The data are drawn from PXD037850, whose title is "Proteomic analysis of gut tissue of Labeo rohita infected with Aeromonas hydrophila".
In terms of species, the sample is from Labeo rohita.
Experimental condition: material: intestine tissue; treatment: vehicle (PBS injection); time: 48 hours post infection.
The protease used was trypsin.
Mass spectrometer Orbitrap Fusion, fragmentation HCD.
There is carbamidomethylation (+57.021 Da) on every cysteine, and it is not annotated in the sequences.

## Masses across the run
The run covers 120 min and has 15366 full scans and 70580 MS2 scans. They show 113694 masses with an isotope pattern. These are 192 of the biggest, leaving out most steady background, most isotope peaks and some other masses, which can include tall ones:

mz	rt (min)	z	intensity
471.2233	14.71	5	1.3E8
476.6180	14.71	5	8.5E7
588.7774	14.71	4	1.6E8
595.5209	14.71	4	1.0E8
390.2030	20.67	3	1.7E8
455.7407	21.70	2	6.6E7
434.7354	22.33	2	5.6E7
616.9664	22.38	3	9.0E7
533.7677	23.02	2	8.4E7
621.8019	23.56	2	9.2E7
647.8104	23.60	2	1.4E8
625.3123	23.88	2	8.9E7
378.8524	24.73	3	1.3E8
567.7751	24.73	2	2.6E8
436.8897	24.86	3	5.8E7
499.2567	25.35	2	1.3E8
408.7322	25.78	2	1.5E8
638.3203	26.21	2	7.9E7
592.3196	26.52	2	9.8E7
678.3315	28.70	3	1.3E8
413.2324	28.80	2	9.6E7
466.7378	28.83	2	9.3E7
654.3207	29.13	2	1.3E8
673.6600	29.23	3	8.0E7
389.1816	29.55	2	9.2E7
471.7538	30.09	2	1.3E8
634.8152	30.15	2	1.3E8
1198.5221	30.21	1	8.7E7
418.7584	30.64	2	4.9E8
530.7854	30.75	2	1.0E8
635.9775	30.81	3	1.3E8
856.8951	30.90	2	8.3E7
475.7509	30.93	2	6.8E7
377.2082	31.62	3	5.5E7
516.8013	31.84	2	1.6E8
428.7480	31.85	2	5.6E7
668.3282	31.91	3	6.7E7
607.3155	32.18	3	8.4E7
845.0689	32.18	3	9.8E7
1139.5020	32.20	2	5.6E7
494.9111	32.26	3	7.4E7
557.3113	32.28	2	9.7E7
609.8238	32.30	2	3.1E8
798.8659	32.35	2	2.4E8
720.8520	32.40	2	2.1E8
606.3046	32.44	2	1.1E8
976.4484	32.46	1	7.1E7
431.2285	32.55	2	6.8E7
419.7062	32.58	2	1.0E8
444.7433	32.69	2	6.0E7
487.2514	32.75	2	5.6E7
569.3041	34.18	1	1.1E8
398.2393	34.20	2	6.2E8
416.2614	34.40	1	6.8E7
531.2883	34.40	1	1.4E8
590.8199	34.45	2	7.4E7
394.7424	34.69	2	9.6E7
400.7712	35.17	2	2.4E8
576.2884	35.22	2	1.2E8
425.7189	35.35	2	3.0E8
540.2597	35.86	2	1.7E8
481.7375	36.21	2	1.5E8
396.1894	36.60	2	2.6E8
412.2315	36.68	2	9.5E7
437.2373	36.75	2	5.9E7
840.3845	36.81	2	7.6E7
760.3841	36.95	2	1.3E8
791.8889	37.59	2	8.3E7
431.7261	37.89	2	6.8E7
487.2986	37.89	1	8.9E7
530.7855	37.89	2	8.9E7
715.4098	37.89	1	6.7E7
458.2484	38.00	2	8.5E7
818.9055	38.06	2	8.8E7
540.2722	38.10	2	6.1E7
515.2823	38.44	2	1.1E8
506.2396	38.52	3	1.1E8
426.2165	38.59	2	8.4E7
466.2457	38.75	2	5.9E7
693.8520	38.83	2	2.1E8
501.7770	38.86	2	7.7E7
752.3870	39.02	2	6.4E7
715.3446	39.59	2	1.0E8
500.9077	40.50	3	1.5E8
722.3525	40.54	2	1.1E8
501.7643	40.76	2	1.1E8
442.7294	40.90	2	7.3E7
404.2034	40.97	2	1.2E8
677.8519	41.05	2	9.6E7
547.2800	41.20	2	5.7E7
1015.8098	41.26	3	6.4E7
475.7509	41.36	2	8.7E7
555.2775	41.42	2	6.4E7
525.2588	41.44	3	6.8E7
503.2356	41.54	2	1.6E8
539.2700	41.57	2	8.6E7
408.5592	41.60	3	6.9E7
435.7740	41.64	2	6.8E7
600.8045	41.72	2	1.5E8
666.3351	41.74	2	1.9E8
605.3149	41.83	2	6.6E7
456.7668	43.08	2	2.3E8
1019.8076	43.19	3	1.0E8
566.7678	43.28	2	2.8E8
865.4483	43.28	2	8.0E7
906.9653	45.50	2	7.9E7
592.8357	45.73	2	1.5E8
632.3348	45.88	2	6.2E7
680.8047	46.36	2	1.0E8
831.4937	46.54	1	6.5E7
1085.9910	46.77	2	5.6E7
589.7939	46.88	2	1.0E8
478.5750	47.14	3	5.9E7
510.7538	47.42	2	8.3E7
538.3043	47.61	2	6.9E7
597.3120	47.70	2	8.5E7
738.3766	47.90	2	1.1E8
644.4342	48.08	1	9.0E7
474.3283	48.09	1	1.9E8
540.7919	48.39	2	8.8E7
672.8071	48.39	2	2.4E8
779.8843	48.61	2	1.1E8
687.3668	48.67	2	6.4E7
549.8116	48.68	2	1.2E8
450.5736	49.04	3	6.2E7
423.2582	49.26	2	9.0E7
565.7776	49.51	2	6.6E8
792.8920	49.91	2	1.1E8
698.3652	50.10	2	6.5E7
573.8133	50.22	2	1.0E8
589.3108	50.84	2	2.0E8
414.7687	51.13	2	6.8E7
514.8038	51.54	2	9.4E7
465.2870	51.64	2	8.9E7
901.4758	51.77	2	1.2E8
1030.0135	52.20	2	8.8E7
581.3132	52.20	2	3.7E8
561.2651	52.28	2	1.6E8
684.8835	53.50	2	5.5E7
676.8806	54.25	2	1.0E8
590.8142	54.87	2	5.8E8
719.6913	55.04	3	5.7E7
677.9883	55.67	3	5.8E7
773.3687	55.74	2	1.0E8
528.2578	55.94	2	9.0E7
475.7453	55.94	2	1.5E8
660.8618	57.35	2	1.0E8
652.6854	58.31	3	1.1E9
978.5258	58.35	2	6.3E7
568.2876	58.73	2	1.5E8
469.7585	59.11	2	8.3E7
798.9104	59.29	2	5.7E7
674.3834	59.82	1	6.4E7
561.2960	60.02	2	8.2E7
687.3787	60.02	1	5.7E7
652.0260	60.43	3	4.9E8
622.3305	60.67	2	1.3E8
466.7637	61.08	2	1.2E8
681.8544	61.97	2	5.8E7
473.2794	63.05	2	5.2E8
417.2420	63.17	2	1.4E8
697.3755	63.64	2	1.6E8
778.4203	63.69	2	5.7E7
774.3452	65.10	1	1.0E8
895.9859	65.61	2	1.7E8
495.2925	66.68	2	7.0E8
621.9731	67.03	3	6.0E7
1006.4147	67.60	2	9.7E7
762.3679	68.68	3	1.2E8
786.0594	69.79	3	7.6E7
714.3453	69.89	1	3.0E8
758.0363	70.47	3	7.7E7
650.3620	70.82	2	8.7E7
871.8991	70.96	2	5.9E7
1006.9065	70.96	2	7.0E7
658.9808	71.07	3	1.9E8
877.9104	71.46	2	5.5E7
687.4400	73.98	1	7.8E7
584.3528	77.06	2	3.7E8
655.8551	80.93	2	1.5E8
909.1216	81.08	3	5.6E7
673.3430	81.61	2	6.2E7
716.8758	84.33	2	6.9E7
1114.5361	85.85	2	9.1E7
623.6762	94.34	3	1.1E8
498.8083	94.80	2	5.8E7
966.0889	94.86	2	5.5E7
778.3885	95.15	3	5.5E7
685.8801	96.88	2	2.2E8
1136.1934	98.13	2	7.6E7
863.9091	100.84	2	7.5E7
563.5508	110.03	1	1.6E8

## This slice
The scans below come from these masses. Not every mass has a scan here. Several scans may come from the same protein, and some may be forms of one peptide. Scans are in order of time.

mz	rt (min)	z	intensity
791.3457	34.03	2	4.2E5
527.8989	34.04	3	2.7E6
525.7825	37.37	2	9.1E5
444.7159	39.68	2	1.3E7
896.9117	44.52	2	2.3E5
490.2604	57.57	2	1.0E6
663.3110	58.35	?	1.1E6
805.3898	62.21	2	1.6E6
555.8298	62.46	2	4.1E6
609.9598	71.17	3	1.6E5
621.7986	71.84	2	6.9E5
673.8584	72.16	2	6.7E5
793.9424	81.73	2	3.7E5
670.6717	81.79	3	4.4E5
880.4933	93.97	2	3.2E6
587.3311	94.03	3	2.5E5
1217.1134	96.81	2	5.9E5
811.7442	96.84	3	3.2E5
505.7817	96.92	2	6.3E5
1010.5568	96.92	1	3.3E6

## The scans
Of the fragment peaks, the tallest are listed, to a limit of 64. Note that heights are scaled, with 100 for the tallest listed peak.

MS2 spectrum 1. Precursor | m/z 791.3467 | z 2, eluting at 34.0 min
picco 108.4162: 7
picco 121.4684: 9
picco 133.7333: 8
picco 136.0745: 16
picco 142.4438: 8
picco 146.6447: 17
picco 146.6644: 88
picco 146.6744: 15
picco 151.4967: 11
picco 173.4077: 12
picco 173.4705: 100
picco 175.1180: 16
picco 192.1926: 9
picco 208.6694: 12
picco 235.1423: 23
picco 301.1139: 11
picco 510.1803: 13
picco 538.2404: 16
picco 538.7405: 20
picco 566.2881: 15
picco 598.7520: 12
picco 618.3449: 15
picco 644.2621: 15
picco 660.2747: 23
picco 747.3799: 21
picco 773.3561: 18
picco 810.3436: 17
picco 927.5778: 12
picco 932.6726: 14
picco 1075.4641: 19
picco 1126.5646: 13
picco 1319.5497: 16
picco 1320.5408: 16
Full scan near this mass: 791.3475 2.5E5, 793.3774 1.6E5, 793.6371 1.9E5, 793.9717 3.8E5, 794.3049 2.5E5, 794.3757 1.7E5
Call: YVDEHQDEYVER [90%]
Source protein: Cytosolic non-specific dipeptidase (ROHU_020834, A0A498NAX8)
Matched peaks: 136.07 = imm. Y; 175.12 = y1; 235.14 = a2; 538.24 = y8^2+; 538.74 = y8^2+ isotope; 566.29 = y4; 644.26 = b5; 660.27 = y10^2+; 1075.46 = y8; 1319.55 = y10

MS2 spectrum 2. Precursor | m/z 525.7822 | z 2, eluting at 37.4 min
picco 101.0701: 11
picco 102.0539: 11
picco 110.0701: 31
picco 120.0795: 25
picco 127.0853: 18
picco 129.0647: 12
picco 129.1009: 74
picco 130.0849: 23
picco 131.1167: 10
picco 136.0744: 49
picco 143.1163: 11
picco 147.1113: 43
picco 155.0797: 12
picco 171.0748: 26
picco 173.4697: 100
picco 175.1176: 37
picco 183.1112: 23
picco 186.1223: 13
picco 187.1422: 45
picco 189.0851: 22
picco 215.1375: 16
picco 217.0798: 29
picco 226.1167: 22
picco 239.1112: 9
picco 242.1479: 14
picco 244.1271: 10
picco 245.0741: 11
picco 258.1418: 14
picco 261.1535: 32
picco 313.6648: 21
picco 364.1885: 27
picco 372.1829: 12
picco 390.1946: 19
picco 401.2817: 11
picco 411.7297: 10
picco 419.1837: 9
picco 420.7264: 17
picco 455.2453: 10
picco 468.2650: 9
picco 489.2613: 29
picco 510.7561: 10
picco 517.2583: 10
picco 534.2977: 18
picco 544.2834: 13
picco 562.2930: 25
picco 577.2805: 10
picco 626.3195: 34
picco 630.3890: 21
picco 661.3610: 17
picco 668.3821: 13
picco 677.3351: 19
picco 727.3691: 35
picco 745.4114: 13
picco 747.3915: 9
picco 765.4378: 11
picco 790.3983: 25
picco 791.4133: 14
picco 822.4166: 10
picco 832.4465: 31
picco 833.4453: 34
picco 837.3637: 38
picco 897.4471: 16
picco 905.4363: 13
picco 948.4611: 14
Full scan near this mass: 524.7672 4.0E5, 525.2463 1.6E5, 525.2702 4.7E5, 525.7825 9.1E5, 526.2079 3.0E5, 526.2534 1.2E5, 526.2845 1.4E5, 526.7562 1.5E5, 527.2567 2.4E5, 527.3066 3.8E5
Call: [Gln->pyro-Glu]-QVITHVENK [99%]
Source protein: Cytosolic non-specific dipeptidase (ROHU_020834, A0A498NAX8)
Matched peaks: 101.07 = imm. Q; 102.05 = imm. E; 110.07 = imm. H; 129.10 = y1-18; 130.08 = y1-17; 147.11 = y1; 183.11 = a2; 244.13 = y2-17; 261.15 = y2; 313.66 = y5^2+; 364.19 = y6^2+; 372.18 = y3-18; 390.19 = y3; 420.73 = y7^2+; 489.26 = y4; 534.30 = a5; 544.28 = b5-18; 562.29 = b5; 626.32 = y5; 661.36 = b6; 727.37 = y6; 790.40 = b7

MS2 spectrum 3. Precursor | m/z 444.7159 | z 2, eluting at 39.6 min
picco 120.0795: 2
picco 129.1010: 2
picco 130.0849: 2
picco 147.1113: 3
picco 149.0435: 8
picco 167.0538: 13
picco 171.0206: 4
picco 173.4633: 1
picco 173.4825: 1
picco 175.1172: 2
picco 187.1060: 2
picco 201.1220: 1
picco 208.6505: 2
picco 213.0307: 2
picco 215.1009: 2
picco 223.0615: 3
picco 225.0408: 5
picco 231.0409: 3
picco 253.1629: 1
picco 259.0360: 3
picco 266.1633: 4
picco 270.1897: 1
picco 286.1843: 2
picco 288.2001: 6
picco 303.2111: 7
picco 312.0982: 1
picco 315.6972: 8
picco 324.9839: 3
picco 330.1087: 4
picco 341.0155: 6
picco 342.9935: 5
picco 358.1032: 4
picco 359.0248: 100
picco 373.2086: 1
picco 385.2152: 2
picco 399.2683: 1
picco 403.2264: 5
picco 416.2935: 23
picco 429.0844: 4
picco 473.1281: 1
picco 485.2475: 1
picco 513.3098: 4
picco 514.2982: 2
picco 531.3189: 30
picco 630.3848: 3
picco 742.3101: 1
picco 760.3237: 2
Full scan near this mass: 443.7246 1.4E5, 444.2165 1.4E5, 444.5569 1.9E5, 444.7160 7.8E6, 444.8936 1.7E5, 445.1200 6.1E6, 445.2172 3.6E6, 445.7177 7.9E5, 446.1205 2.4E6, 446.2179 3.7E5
Call: no confident match

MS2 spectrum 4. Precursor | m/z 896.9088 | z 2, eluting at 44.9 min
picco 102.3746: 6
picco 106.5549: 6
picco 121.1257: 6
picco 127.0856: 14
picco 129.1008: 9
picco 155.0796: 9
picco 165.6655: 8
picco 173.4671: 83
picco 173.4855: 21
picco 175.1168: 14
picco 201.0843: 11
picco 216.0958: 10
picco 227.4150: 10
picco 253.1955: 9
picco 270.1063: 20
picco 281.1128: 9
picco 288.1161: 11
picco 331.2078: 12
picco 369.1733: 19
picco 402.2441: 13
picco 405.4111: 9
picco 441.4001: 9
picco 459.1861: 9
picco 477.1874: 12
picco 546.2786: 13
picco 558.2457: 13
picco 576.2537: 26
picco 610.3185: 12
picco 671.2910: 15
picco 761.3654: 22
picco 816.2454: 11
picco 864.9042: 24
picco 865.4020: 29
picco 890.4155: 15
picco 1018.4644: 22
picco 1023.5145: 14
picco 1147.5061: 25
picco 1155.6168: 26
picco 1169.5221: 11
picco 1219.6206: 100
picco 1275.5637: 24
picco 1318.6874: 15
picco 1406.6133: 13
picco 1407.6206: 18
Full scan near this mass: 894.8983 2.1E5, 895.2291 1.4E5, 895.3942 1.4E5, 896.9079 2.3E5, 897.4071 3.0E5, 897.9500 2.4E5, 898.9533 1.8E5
Call: AESVMQEQETEEAGVR [99%]
Source protein: Interferon-induced protein with tetratricopeptide repeats 1 (H4Q32_011002, A0ABQ8LV83)
Matched peaks: 175.12 = y1; 201.08 = b2; 270.11 = b3-18; 288.12 = b3; 331.21 = y3; 369.17 = b4-18; 402.24 = y4; 761.37 = y7; 890.42 = y8; 1018.46 = y9; 1147.51 = y10; 1275.56 = y11; 1406.61 = y12; 1407.62 = y12 isotope

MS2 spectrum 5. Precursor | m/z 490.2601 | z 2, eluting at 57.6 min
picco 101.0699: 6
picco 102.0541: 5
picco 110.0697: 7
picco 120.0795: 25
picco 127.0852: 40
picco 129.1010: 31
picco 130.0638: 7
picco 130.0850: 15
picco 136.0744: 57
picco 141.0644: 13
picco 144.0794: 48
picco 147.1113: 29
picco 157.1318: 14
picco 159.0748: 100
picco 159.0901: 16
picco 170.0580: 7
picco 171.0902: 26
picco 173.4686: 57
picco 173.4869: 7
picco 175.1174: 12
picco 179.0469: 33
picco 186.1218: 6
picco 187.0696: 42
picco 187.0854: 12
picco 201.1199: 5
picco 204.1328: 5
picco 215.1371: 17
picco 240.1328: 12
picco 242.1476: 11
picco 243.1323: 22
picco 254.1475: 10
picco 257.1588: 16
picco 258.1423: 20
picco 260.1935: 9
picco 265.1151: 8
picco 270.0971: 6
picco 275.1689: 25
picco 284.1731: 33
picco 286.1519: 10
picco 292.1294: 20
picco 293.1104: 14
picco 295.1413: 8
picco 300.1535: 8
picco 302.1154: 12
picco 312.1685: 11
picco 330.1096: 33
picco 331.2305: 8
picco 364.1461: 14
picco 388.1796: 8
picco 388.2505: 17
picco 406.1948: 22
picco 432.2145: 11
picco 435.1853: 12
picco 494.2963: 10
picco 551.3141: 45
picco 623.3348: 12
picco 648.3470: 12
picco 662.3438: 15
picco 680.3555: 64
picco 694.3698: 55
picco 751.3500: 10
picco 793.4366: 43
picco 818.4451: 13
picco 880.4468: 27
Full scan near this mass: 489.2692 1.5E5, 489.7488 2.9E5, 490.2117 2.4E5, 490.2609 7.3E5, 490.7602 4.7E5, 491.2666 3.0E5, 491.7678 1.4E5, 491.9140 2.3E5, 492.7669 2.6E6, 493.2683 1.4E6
Call: DALEYLQK [99%]
Source protein: a variant or close relative of Interferon-induced protein with tetratricopeptide repeats 1 (H4Q32_011002, A0ABQ8LV83)
Matched peaks: 101.07 = imm. Q; 102.05 = imm. E; 129.10 = y1-18; 130.09 = y1-17; 136.07 = imm. Y; 147.11 = y1; 159.07 = a2; 187.07 = b2; 257.16 = y2-18; 258.14 = y2-17; 275.17 = y2; 300.15 = b3; 388.25 = y3; 406.19 = LEY internal; 551.31 = y4; 662.34 = y5-18; 680.36 = y5; 793.44 = y6

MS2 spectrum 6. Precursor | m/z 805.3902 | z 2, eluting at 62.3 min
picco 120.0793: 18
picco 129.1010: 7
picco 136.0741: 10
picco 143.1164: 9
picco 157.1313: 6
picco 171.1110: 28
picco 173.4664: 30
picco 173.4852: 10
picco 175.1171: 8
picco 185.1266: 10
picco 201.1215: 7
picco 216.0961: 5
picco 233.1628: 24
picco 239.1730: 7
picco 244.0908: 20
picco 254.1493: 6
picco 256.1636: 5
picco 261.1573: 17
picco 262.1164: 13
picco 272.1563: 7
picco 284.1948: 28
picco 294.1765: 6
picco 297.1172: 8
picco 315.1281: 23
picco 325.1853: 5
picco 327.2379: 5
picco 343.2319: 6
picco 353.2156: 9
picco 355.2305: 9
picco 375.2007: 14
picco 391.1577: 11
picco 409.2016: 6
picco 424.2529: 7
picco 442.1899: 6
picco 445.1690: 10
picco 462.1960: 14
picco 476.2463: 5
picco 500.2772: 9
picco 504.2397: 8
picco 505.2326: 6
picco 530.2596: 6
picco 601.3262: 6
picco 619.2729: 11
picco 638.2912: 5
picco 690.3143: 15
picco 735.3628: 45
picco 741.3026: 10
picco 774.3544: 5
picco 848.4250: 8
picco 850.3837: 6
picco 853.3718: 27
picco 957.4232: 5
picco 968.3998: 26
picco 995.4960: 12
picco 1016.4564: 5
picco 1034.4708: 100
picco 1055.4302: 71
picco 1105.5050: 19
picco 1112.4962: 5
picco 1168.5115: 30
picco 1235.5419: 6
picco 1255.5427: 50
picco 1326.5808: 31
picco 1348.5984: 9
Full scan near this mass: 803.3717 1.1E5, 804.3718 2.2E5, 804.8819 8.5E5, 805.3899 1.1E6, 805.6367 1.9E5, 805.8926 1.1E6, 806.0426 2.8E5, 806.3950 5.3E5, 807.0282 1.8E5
Call: VALASLSDYANNSER [90%]
Source protein: Interferon-induced protein with tetratricopeptide repeats 1 (H4Q32_011002, A0ABQ8LV83)
Matched peaks: 136.07 = imm. Y; 143.12 = a2; 171.11 = b2; 175.12 = y1; 254.15 = LAS-18 internal; 256.16 = ALA internal; 272.16 = LAS internal; 284.19 = b3; 327.24 = a4; 355.23 = b4; 424.25 = b5-18; 505.23 = y4; 619.27 = y5; 690.31 = y6; 853.37 = y7; 968.40 = y8; 1055.43 = y9; 1168.51 = y10; 1255.54 = y11; 1326.58 = y12
Probable second peptide in the scan: IFNEAPSDPTQDFK, charge 2, m/z 804.88; its peaks: 261.16 = b2; 294.18 = y2; 375.20 = b3; 409.20 = y3; 504.24 = b4; 735.36 = y6; 850.38 = y7; 1034.47 = y9; 1105.51 = y10

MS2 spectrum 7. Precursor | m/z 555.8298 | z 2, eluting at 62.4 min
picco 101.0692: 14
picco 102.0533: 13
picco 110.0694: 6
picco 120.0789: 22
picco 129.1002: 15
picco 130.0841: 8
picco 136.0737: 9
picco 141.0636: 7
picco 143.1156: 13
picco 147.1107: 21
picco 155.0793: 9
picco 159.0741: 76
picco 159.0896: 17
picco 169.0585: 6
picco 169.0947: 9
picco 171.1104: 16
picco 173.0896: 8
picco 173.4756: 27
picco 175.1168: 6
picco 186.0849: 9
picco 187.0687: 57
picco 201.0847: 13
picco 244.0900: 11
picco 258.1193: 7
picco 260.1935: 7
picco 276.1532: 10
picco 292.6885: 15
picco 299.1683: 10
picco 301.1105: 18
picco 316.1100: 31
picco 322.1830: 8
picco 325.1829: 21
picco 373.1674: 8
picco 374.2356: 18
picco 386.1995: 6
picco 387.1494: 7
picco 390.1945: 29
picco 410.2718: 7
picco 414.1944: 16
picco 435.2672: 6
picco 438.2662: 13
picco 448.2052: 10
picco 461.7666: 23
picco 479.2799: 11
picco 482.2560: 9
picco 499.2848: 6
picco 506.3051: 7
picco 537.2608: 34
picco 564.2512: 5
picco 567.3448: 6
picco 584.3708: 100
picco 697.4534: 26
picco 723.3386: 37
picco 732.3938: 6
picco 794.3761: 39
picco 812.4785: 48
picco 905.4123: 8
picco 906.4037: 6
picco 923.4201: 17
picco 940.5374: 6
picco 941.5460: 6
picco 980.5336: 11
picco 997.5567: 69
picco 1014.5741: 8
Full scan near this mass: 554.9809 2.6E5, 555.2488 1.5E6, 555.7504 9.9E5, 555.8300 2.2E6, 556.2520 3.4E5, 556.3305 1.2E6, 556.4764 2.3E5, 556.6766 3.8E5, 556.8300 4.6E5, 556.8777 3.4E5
Call: IGQDLPINIK [99%]
Source protein: Cytosolic non-specific dipeptidase (ROHU_020834, A0A498NAX8)
Matched peaks: 101.07 = imm. Q; 129.10 = y1-18; 130.08 = y1-17; 143.12 = a2; 147.11 = y1; 171.11 = b2; 260.19 = y2; 292.69 = y5^2+; 299.17 = b3; 301.11 = GQD internal; 325.18 = PIN internal; 374.24 = y3; 386.20 = a4; 414.19 = b4; 438.27 = LPIN internal; 461.77 = y8-18^2+; 499.28 = y9^2+; 567.34 = y5-17; 584.37 = y5; 697.45 = y6; 812.48 = y7; 940.54 = y8; 941.55 = y8 isotope; 980.53 = y9-17; 997.56 = y9

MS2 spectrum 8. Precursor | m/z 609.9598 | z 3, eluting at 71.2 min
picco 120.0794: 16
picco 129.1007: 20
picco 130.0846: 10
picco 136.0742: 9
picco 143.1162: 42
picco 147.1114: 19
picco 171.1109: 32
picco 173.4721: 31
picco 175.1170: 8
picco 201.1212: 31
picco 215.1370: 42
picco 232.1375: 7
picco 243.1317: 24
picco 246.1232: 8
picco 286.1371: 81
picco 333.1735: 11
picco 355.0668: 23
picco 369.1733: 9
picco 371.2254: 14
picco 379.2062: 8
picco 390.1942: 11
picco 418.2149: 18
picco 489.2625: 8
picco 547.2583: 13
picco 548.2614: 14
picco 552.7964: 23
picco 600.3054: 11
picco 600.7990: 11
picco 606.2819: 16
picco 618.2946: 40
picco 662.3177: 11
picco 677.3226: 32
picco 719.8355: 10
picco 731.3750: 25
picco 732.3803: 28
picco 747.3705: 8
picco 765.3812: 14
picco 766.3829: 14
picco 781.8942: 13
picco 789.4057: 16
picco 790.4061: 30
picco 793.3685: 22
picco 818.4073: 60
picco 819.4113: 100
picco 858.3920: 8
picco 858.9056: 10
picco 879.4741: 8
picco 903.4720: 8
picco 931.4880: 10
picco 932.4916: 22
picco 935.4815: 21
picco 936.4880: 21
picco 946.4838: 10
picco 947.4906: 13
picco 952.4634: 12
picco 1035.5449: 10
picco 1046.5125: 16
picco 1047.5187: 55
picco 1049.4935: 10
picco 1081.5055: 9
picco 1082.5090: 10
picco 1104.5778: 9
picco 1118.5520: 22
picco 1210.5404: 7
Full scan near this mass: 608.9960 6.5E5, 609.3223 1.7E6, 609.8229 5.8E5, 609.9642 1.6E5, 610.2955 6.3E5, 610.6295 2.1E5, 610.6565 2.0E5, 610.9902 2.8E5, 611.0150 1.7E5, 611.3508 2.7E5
Call: IEFDLEEYGKDVGADK [99%]
Source protein: Cytosolic non-specific dipeptidase (ROHU_020834, A0A498NAX8)
Matched peaks: 120.08 = imm. F; 129.10 = y1-18; 130.08 = y1-17; 136.07 = imm. Y; 147.11 = y1; 215.14 = a2; 243.13 = b2; 333.17 = y3; 390.19 = y4; 489.26 = y5; 662.32 = y12^2+; 719.84 = b12^2+; 732.38 = y7; 789.41 = y8; 793.37 = y14^2+; 952.46 = y9; 1081.51 = y10; 1082.51 = y10 isotope; 1210.54 = y11

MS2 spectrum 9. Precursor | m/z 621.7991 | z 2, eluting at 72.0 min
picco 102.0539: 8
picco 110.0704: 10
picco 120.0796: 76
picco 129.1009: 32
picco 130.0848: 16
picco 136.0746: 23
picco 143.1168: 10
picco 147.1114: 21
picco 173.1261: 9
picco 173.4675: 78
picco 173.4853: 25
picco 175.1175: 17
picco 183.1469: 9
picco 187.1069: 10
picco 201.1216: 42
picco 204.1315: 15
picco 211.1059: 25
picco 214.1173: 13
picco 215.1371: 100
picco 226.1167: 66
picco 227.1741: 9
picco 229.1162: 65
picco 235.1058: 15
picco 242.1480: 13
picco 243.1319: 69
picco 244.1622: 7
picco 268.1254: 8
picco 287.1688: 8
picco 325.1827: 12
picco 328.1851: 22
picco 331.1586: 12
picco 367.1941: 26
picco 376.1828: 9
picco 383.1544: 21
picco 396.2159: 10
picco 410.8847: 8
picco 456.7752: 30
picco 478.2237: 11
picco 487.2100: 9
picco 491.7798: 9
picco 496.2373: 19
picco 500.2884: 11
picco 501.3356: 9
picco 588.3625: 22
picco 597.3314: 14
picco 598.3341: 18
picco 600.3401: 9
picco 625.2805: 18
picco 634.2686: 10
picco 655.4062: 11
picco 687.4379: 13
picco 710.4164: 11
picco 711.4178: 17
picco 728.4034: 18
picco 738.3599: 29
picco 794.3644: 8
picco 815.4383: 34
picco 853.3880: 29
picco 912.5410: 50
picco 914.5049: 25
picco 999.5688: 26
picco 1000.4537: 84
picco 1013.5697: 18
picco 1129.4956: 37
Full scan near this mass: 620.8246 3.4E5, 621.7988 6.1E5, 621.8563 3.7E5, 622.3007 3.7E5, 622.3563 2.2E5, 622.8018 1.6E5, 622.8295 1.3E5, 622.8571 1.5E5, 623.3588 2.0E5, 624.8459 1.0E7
Compared with scan 8, this peptide measures about 585.27 Da lighter. The peaks in common include scan 8's b2 and y1. Shifted by that mass: scan 8's y8 to 204.13 (y2 here), y9 to 367.19 (y3 here), y10 to 496.24 (y4 here), y11 to 625.28 (y5 here).
Call: IEFDLEEYGK [99%]
Source protein: Cytosolic non-specific dipeptidase (ROHU_020834, A0A498NAX8)
Matched peaks: 102.05 = imm. E; 120.08 = imm. F; 129.10 = y1-18; 130.08 = y1-17; 136.07 = imm. Y; 147.11 = y1; 187.11 = y2-17; 204.13 = y2; 215.14 = a2; 243.13 = b2; 367.19 = y3; 376.18 = FDL internal; 478.22 = y4-18; 487.21 = b4-18; 496.24 = y4; 625.28 = y5; 738.36 = y6; 853.39 = y7; 1000.45 = y8; 1129.50 = y9

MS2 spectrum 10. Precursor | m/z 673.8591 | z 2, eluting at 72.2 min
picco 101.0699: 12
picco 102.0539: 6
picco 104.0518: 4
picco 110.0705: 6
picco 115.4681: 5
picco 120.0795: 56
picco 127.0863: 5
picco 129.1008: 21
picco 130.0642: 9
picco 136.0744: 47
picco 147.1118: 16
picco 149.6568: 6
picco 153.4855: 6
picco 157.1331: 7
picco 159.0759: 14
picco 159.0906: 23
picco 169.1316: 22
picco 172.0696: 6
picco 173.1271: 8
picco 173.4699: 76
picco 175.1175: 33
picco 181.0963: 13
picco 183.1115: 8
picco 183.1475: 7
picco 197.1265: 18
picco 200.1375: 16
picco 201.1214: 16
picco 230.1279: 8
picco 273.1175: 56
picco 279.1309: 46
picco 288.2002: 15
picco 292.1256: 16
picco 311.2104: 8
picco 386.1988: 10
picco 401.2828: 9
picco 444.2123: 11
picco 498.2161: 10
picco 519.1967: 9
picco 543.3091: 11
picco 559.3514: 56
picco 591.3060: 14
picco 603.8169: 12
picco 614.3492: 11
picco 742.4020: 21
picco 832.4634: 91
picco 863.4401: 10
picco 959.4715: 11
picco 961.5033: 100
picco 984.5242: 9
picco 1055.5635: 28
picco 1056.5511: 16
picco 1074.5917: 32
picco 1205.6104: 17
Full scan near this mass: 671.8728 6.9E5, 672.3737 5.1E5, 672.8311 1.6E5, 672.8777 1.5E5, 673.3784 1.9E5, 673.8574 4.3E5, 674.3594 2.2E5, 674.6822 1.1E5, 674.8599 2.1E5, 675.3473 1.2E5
Call: TGNLECLGTILR [99%]
Source protein: Interferon-induced protein with tetratricopeptide repeats 1 (H4Q32_011002, A0ABQ8LV83)
Matched peaks: 102.05 = imm. E; 159.08 = b2; 175.12 = y1; 273.12 = b3; 288.20 = y2; 386.20 = b4; 401.28 = y3; 498.22 = b5-17; 559.35 = y5; 832.46 = y7; 961.50 = y8; 1074.59 = y9

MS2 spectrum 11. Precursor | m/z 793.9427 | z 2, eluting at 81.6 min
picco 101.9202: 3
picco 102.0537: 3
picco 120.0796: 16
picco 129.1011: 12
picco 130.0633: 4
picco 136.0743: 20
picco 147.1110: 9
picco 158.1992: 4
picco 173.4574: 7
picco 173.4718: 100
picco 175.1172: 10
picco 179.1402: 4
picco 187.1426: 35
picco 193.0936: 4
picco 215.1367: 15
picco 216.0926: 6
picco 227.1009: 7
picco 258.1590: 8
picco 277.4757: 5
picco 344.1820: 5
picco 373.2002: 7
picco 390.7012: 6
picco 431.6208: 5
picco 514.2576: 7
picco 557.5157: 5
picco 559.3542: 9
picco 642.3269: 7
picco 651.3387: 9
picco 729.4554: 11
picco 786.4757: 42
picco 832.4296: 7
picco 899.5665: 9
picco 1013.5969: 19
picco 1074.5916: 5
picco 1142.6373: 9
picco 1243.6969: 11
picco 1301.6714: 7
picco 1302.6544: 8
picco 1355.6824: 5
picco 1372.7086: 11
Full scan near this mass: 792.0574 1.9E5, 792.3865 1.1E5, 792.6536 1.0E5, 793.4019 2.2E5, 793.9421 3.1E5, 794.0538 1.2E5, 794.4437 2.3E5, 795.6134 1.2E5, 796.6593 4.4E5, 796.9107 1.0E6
Call: TLETENLGGLGTILR [99%]
Source protein: Interferon-induced protein with tetratricopeptide repeats 1 (H4Q32_011002, A0ABQ8LV83)
Matched peaks: 102.05 = imm. E; 175.12 = y1; 187.14 = a2; 215.14 = b2; 344.18 = b3; 559.35 = y5; 729.46 = y7; 786.48 = y8; 899.57 = y9; 1013.60 = y10; 1142.64 = y11; 1243.70 = y12; 1355.68 = y13-17; 1372.71 = y13

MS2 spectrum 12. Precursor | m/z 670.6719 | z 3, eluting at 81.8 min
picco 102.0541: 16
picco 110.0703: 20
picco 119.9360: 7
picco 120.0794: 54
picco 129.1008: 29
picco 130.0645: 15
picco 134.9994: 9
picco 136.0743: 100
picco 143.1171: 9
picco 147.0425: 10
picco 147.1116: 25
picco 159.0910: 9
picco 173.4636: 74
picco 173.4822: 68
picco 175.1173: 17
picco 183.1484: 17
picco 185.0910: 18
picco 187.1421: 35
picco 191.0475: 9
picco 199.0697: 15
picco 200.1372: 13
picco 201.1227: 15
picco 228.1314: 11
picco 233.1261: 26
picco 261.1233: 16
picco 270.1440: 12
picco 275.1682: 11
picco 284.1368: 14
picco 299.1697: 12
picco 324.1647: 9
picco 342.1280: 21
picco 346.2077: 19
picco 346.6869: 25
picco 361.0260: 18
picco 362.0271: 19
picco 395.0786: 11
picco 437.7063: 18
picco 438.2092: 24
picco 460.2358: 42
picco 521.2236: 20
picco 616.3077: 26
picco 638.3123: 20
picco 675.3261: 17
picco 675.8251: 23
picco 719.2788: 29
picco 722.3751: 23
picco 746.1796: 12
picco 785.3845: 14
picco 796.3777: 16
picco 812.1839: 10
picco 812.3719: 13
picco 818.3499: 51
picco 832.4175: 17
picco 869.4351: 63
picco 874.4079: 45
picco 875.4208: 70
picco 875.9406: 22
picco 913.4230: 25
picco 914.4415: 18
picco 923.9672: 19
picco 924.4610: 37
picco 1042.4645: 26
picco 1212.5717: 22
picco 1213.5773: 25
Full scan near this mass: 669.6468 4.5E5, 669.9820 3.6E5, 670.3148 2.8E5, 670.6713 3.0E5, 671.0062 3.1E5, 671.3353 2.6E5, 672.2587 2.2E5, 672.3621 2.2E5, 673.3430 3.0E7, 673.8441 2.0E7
Call: YPSLSLHGIEGAFYEAGAK [99%]
Source protein: Cytosolic non-specific dipeptidase (ROHU_020834, A0A498NAX8)
Matched peaks: 102.05 = imm. E; 110.07 = imm. H; 120.08 = imm. F; 129.10 = y1-18; 136.07 = imm. Y; 147.11 = y1; 200.14 = y2-18; 201.12 = y2-17; 233.13 = a2; 261.12 = b2; 275.17 = y3; 346.21 = y4; 638.31 = y6; 675.33 = y13^2+; 675.83 = y13^2+ isotope; 785.38 = y7; 923.97 = y18^2+; 924.46 = y18^2+ isotope; 1042.46 = y10; 1212.57 = y12; 1213.58 = y12 isotope

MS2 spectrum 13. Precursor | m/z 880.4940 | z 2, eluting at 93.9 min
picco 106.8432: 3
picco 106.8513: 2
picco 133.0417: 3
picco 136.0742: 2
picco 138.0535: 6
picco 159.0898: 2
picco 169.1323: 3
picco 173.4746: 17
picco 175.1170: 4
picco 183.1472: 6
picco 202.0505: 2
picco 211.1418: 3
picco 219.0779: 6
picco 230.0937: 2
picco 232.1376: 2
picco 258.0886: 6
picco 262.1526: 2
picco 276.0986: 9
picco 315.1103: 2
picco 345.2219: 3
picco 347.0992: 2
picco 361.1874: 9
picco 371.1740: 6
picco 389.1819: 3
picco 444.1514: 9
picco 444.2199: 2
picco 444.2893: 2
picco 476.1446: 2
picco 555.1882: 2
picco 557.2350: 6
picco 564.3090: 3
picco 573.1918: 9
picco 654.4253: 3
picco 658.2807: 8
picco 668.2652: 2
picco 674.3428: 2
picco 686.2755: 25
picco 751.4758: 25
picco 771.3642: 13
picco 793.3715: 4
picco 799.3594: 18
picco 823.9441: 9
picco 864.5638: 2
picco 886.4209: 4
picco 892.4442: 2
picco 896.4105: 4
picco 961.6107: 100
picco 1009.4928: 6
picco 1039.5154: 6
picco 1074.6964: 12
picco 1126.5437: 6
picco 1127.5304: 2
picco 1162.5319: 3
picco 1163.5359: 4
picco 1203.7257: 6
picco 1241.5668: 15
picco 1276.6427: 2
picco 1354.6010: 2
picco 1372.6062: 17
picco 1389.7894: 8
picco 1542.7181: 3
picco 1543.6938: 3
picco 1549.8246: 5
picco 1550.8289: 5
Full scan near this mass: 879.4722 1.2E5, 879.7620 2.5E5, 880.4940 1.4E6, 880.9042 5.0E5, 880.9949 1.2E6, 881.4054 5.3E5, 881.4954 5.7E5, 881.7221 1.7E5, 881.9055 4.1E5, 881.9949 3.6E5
Call: LPCGEEIPLPPIVLGR [99%]
Source protein: Cytosolic non-specific dipeptidase (ROHU_020834, A0A498NAX8)
Matched peaks: 133.04 = imm. C(cam); 175.12 = y1; 183.15 = a2; 211.14 = b2; 230.09 = PC-28 internal; 232.14 = y2; 258.09 = PC internal; 315.11 = PCG internal; 345.22 = y3; 347.10 = CGE internal; 371.17 = b3; 444.15 = PCGE internal; 444.29 = y4; 557.24 = b5; 573.19 = PCGEE internal; 654.43 = y6; 658.28 = a6; 668.27 = b6-18; 686.28 = b6; 751.48 = y7; 771.36 = a7; 799.36 = b7; 823.94 = y15^2+; 864.56 = y8; 896.41 = b8; 961.61 = y9; 1009.49 = b9; 1074.70 = y10; 1203.73 = y11; 1389.79 = y13; 1549.82 = y14; 1550.83 = y14 isotope

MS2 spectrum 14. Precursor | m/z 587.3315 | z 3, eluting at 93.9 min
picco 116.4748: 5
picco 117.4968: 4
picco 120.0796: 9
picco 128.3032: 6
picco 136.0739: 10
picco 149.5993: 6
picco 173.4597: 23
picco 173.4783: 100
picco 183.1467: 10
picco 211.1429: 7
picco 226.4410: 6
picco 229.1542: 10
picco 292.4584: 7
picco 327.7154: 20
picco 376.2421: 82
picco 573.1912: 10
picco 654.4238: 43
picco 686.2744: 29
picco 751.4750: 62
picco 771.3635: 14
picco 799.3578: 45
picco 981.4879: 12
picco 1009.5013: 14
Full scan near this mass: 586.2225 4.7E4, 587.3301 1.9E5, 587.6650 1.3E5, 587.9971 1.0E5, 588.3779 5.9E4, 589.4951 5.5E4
Same neutral mass as scan 13, at another charge and at about the same time. Shared peaks include scan 13's b2, b6, b7, b9, y6 and y7.
Call: LPCGEEIPLPPIVLGR [90%]
Source protein: Cytosolic non-specific dipeptidase (ROHU_020834, A0A498NAX8)
Matched peaks: 183.15 = a2; 211.14 = b2; 327.72 = y6^2+; 376.24 = y7^2+; 573.19 = PCGEE internal; 654.42 = y6; 686.27 = b6; 751.48 = y7; 771.36 = a7; 799.36 = b7; 1009.50 = b9

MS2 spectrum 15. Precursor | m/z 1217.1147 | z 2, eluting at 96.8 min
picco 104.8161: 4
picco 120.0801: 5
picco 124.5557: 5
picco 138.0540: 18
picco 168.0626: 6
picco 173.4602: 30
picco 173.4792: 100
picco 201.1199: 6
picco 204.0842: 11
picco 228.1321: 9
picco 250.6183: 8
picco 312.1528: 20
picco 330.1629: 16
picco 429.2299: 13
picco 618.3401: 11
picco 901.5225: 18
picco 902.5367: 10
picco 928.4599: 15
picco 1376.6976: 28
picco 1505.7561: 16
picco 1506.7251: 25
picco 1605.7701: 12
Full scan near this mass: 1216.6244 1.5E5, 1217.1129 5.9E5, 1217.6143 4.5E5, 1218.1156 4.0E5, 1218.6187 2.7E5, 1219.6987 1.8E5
Call: LSEVQSANVESEMQGLLEQTLK [90%]
Source protein: Interferon-induced protein with tetratricopeptide repeats 1 (H4Q32_011002, A0ABQ8LV83)
Matched peaks: 201.12 = b2; 312.15 = b3-18; 330.16 = b3; 429.23 = b4; 618.34 = y5; 901.52 = y8; 928.46 = b9; 1376.70 = y12; 1505.76 = y13

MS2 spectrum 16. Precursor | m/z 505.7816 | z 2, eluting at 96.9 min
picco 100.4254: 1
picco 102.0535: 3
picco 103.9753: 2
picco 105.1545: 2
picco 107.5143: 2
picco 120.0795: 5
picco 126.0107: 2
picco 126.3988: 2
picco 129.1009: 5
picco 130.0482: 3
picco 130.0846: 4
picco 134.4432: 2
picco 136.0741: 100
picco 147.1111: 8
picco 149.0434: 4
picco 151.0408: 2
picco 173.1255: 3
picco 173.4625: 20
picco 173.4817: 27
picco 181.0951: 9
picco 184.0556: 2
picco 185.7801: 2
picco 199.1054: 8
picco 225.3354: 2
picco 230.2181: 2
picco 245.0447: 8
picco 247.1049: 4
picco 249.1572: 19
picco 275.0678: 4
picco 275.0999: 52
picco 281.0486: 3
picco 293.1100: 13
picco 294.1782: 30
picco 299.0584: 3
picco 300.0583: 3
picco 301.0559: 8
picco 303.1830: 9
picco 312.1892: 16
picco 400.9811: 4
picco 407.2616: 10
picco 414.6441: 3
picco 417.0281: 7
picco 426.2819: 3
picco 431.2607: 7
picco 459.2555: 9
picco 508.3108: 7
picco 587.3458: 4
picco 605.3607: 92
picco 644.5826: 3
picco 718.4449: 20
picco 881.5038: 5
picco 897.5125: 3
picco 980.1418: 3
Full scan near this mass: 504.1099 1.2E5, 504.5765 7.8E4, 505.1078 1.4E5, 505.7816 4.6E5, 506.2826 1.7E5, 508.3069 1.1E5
Call: [Acetyl]-SYLPTLFK [99%]
Source protein: Cytosolic non-specific dipeptidase (ROHU_020834, A0A498NAX8)
Matched peaks: 102.05 = a1; 120.08 = imm. F; 129.10 = y1-18; 130.05 = b1; 130.08 = y1-17; 136.07 = imm. Y; 147.11 = y1; 181.10 = PT-18 internal; 199.11 = PT internal; 275.10 = b2-18; 293.11 = b2; 294.18 = y2; 303.18 = y5^2+; 312.19 = LPT internal; 407.26 = y3; 459.26 = PTLF internal; 508.31 = y4; 587.35 = y5-18; 605.36 = y5; 718.44 = y6; 881.50 = y7

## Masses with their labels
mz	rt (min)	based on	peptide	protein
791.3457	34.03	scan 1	YVDEHQDEYVER	Cytosolic non-specific dipeptidase (A0A498NAX8)
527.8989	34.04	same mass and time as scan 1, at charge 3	YVDEHQDEYVER	Cytosolic non-specific dipeptidase (A0A498NAX8)
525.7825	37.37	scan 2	[Gln->pyro-Glu]-QVITHVENK	Cytosolic non-specific dipeptidase (A0A498NAX8)
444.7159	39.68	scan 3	unknown	-
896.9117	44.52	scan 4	AESVMQEQETEEAGVR	Interferon-induced protein with tetratricopeptide repeats 1 (A0ABQ8LV83)
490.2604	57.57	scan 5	DALEYLQK	a variant or close relative of Interferon-induced protein with tetratricopeptide repeats 1 (A0ABQ8LV83)
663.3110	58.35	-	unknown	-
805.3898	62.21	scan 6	VALASLSDYANNSER	Interferon-induced protein with tetratricopeptide repeats 1 (A0ABQ8LV83)
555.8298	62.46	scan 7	IGQDLPINIK	Cytosolic non-specific dipeptidase (A0A498NAX8)
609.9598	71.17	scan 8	IEFDLEEYGKDVGADK	Cytosolic non-specific dipeptidase (A0A498NAX8)
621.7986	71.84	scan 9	IEFDLEEYGK	Cytosolic non-specific dipeptidase (A0A498NAX8)
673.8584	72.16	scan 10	TGNLECLGTILR	Interferon-induced protein with tetratricopeptide repeats 1 (A0ABQ8LV83)
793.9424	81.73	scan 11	TLETENLGGLGTILR	Interferon-induced protein with tetratricopeptide repeats 1 (A0ABQ8LV83)
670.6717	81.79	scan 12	YPSLSLHGIEGAFYEAGAK	Cytosolic non-specific dipeptidase (A0A498NAX8)
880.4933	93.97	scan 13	LPCGEEIPLPPIVLGR	Cytosolic non-specific dipeptidase (A0A498NAX8)
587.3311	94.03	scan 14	LPCGEEIPLPPIVLGR	Cytosolic non-specific dipeptidase (A0A498NAX8)
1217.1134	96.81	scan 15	LSEVQSANVESEMQGLLEQTLK	Interferon-induced protein with tetratricopeptide repeats 1 (A0ABQ8LV83)
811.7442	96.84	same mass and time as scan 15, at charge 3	LSEVQSANVESEMQGLLEQTLK	Interferon-induced protein with tetratricopeptide repeats 1 (A0ABQ8LV83)
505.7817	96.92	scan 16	[Acetyl]-SYLPTLFK	Cytosolic non-specific dipeptidase (A0A498NAX8)
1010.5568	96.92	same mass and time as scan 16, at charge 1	[Acetyl]-SYLPTLFK	Cytosolic non-specific dipeptidase (A0A498NAX8)

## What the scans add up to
- Scans 1, 2, 7, 8, 9, 12, 13, 14 and 16: 8 peptides of Cytosolic non-specific dipeptidase (ROHU_020834, A0A498NAX8). These scans cover residues 2-21, 69-84, 150-159, 280-295, 311-329 and 356-364 of its 474 residues.
- Scans 4, 5, 6, 10, 11 and 15: 6 peptides of Interferon-induced protein with tetratricopeptide repeats 1 (H4Q32_011002, A0ABQ8LV83) or of its close relatives.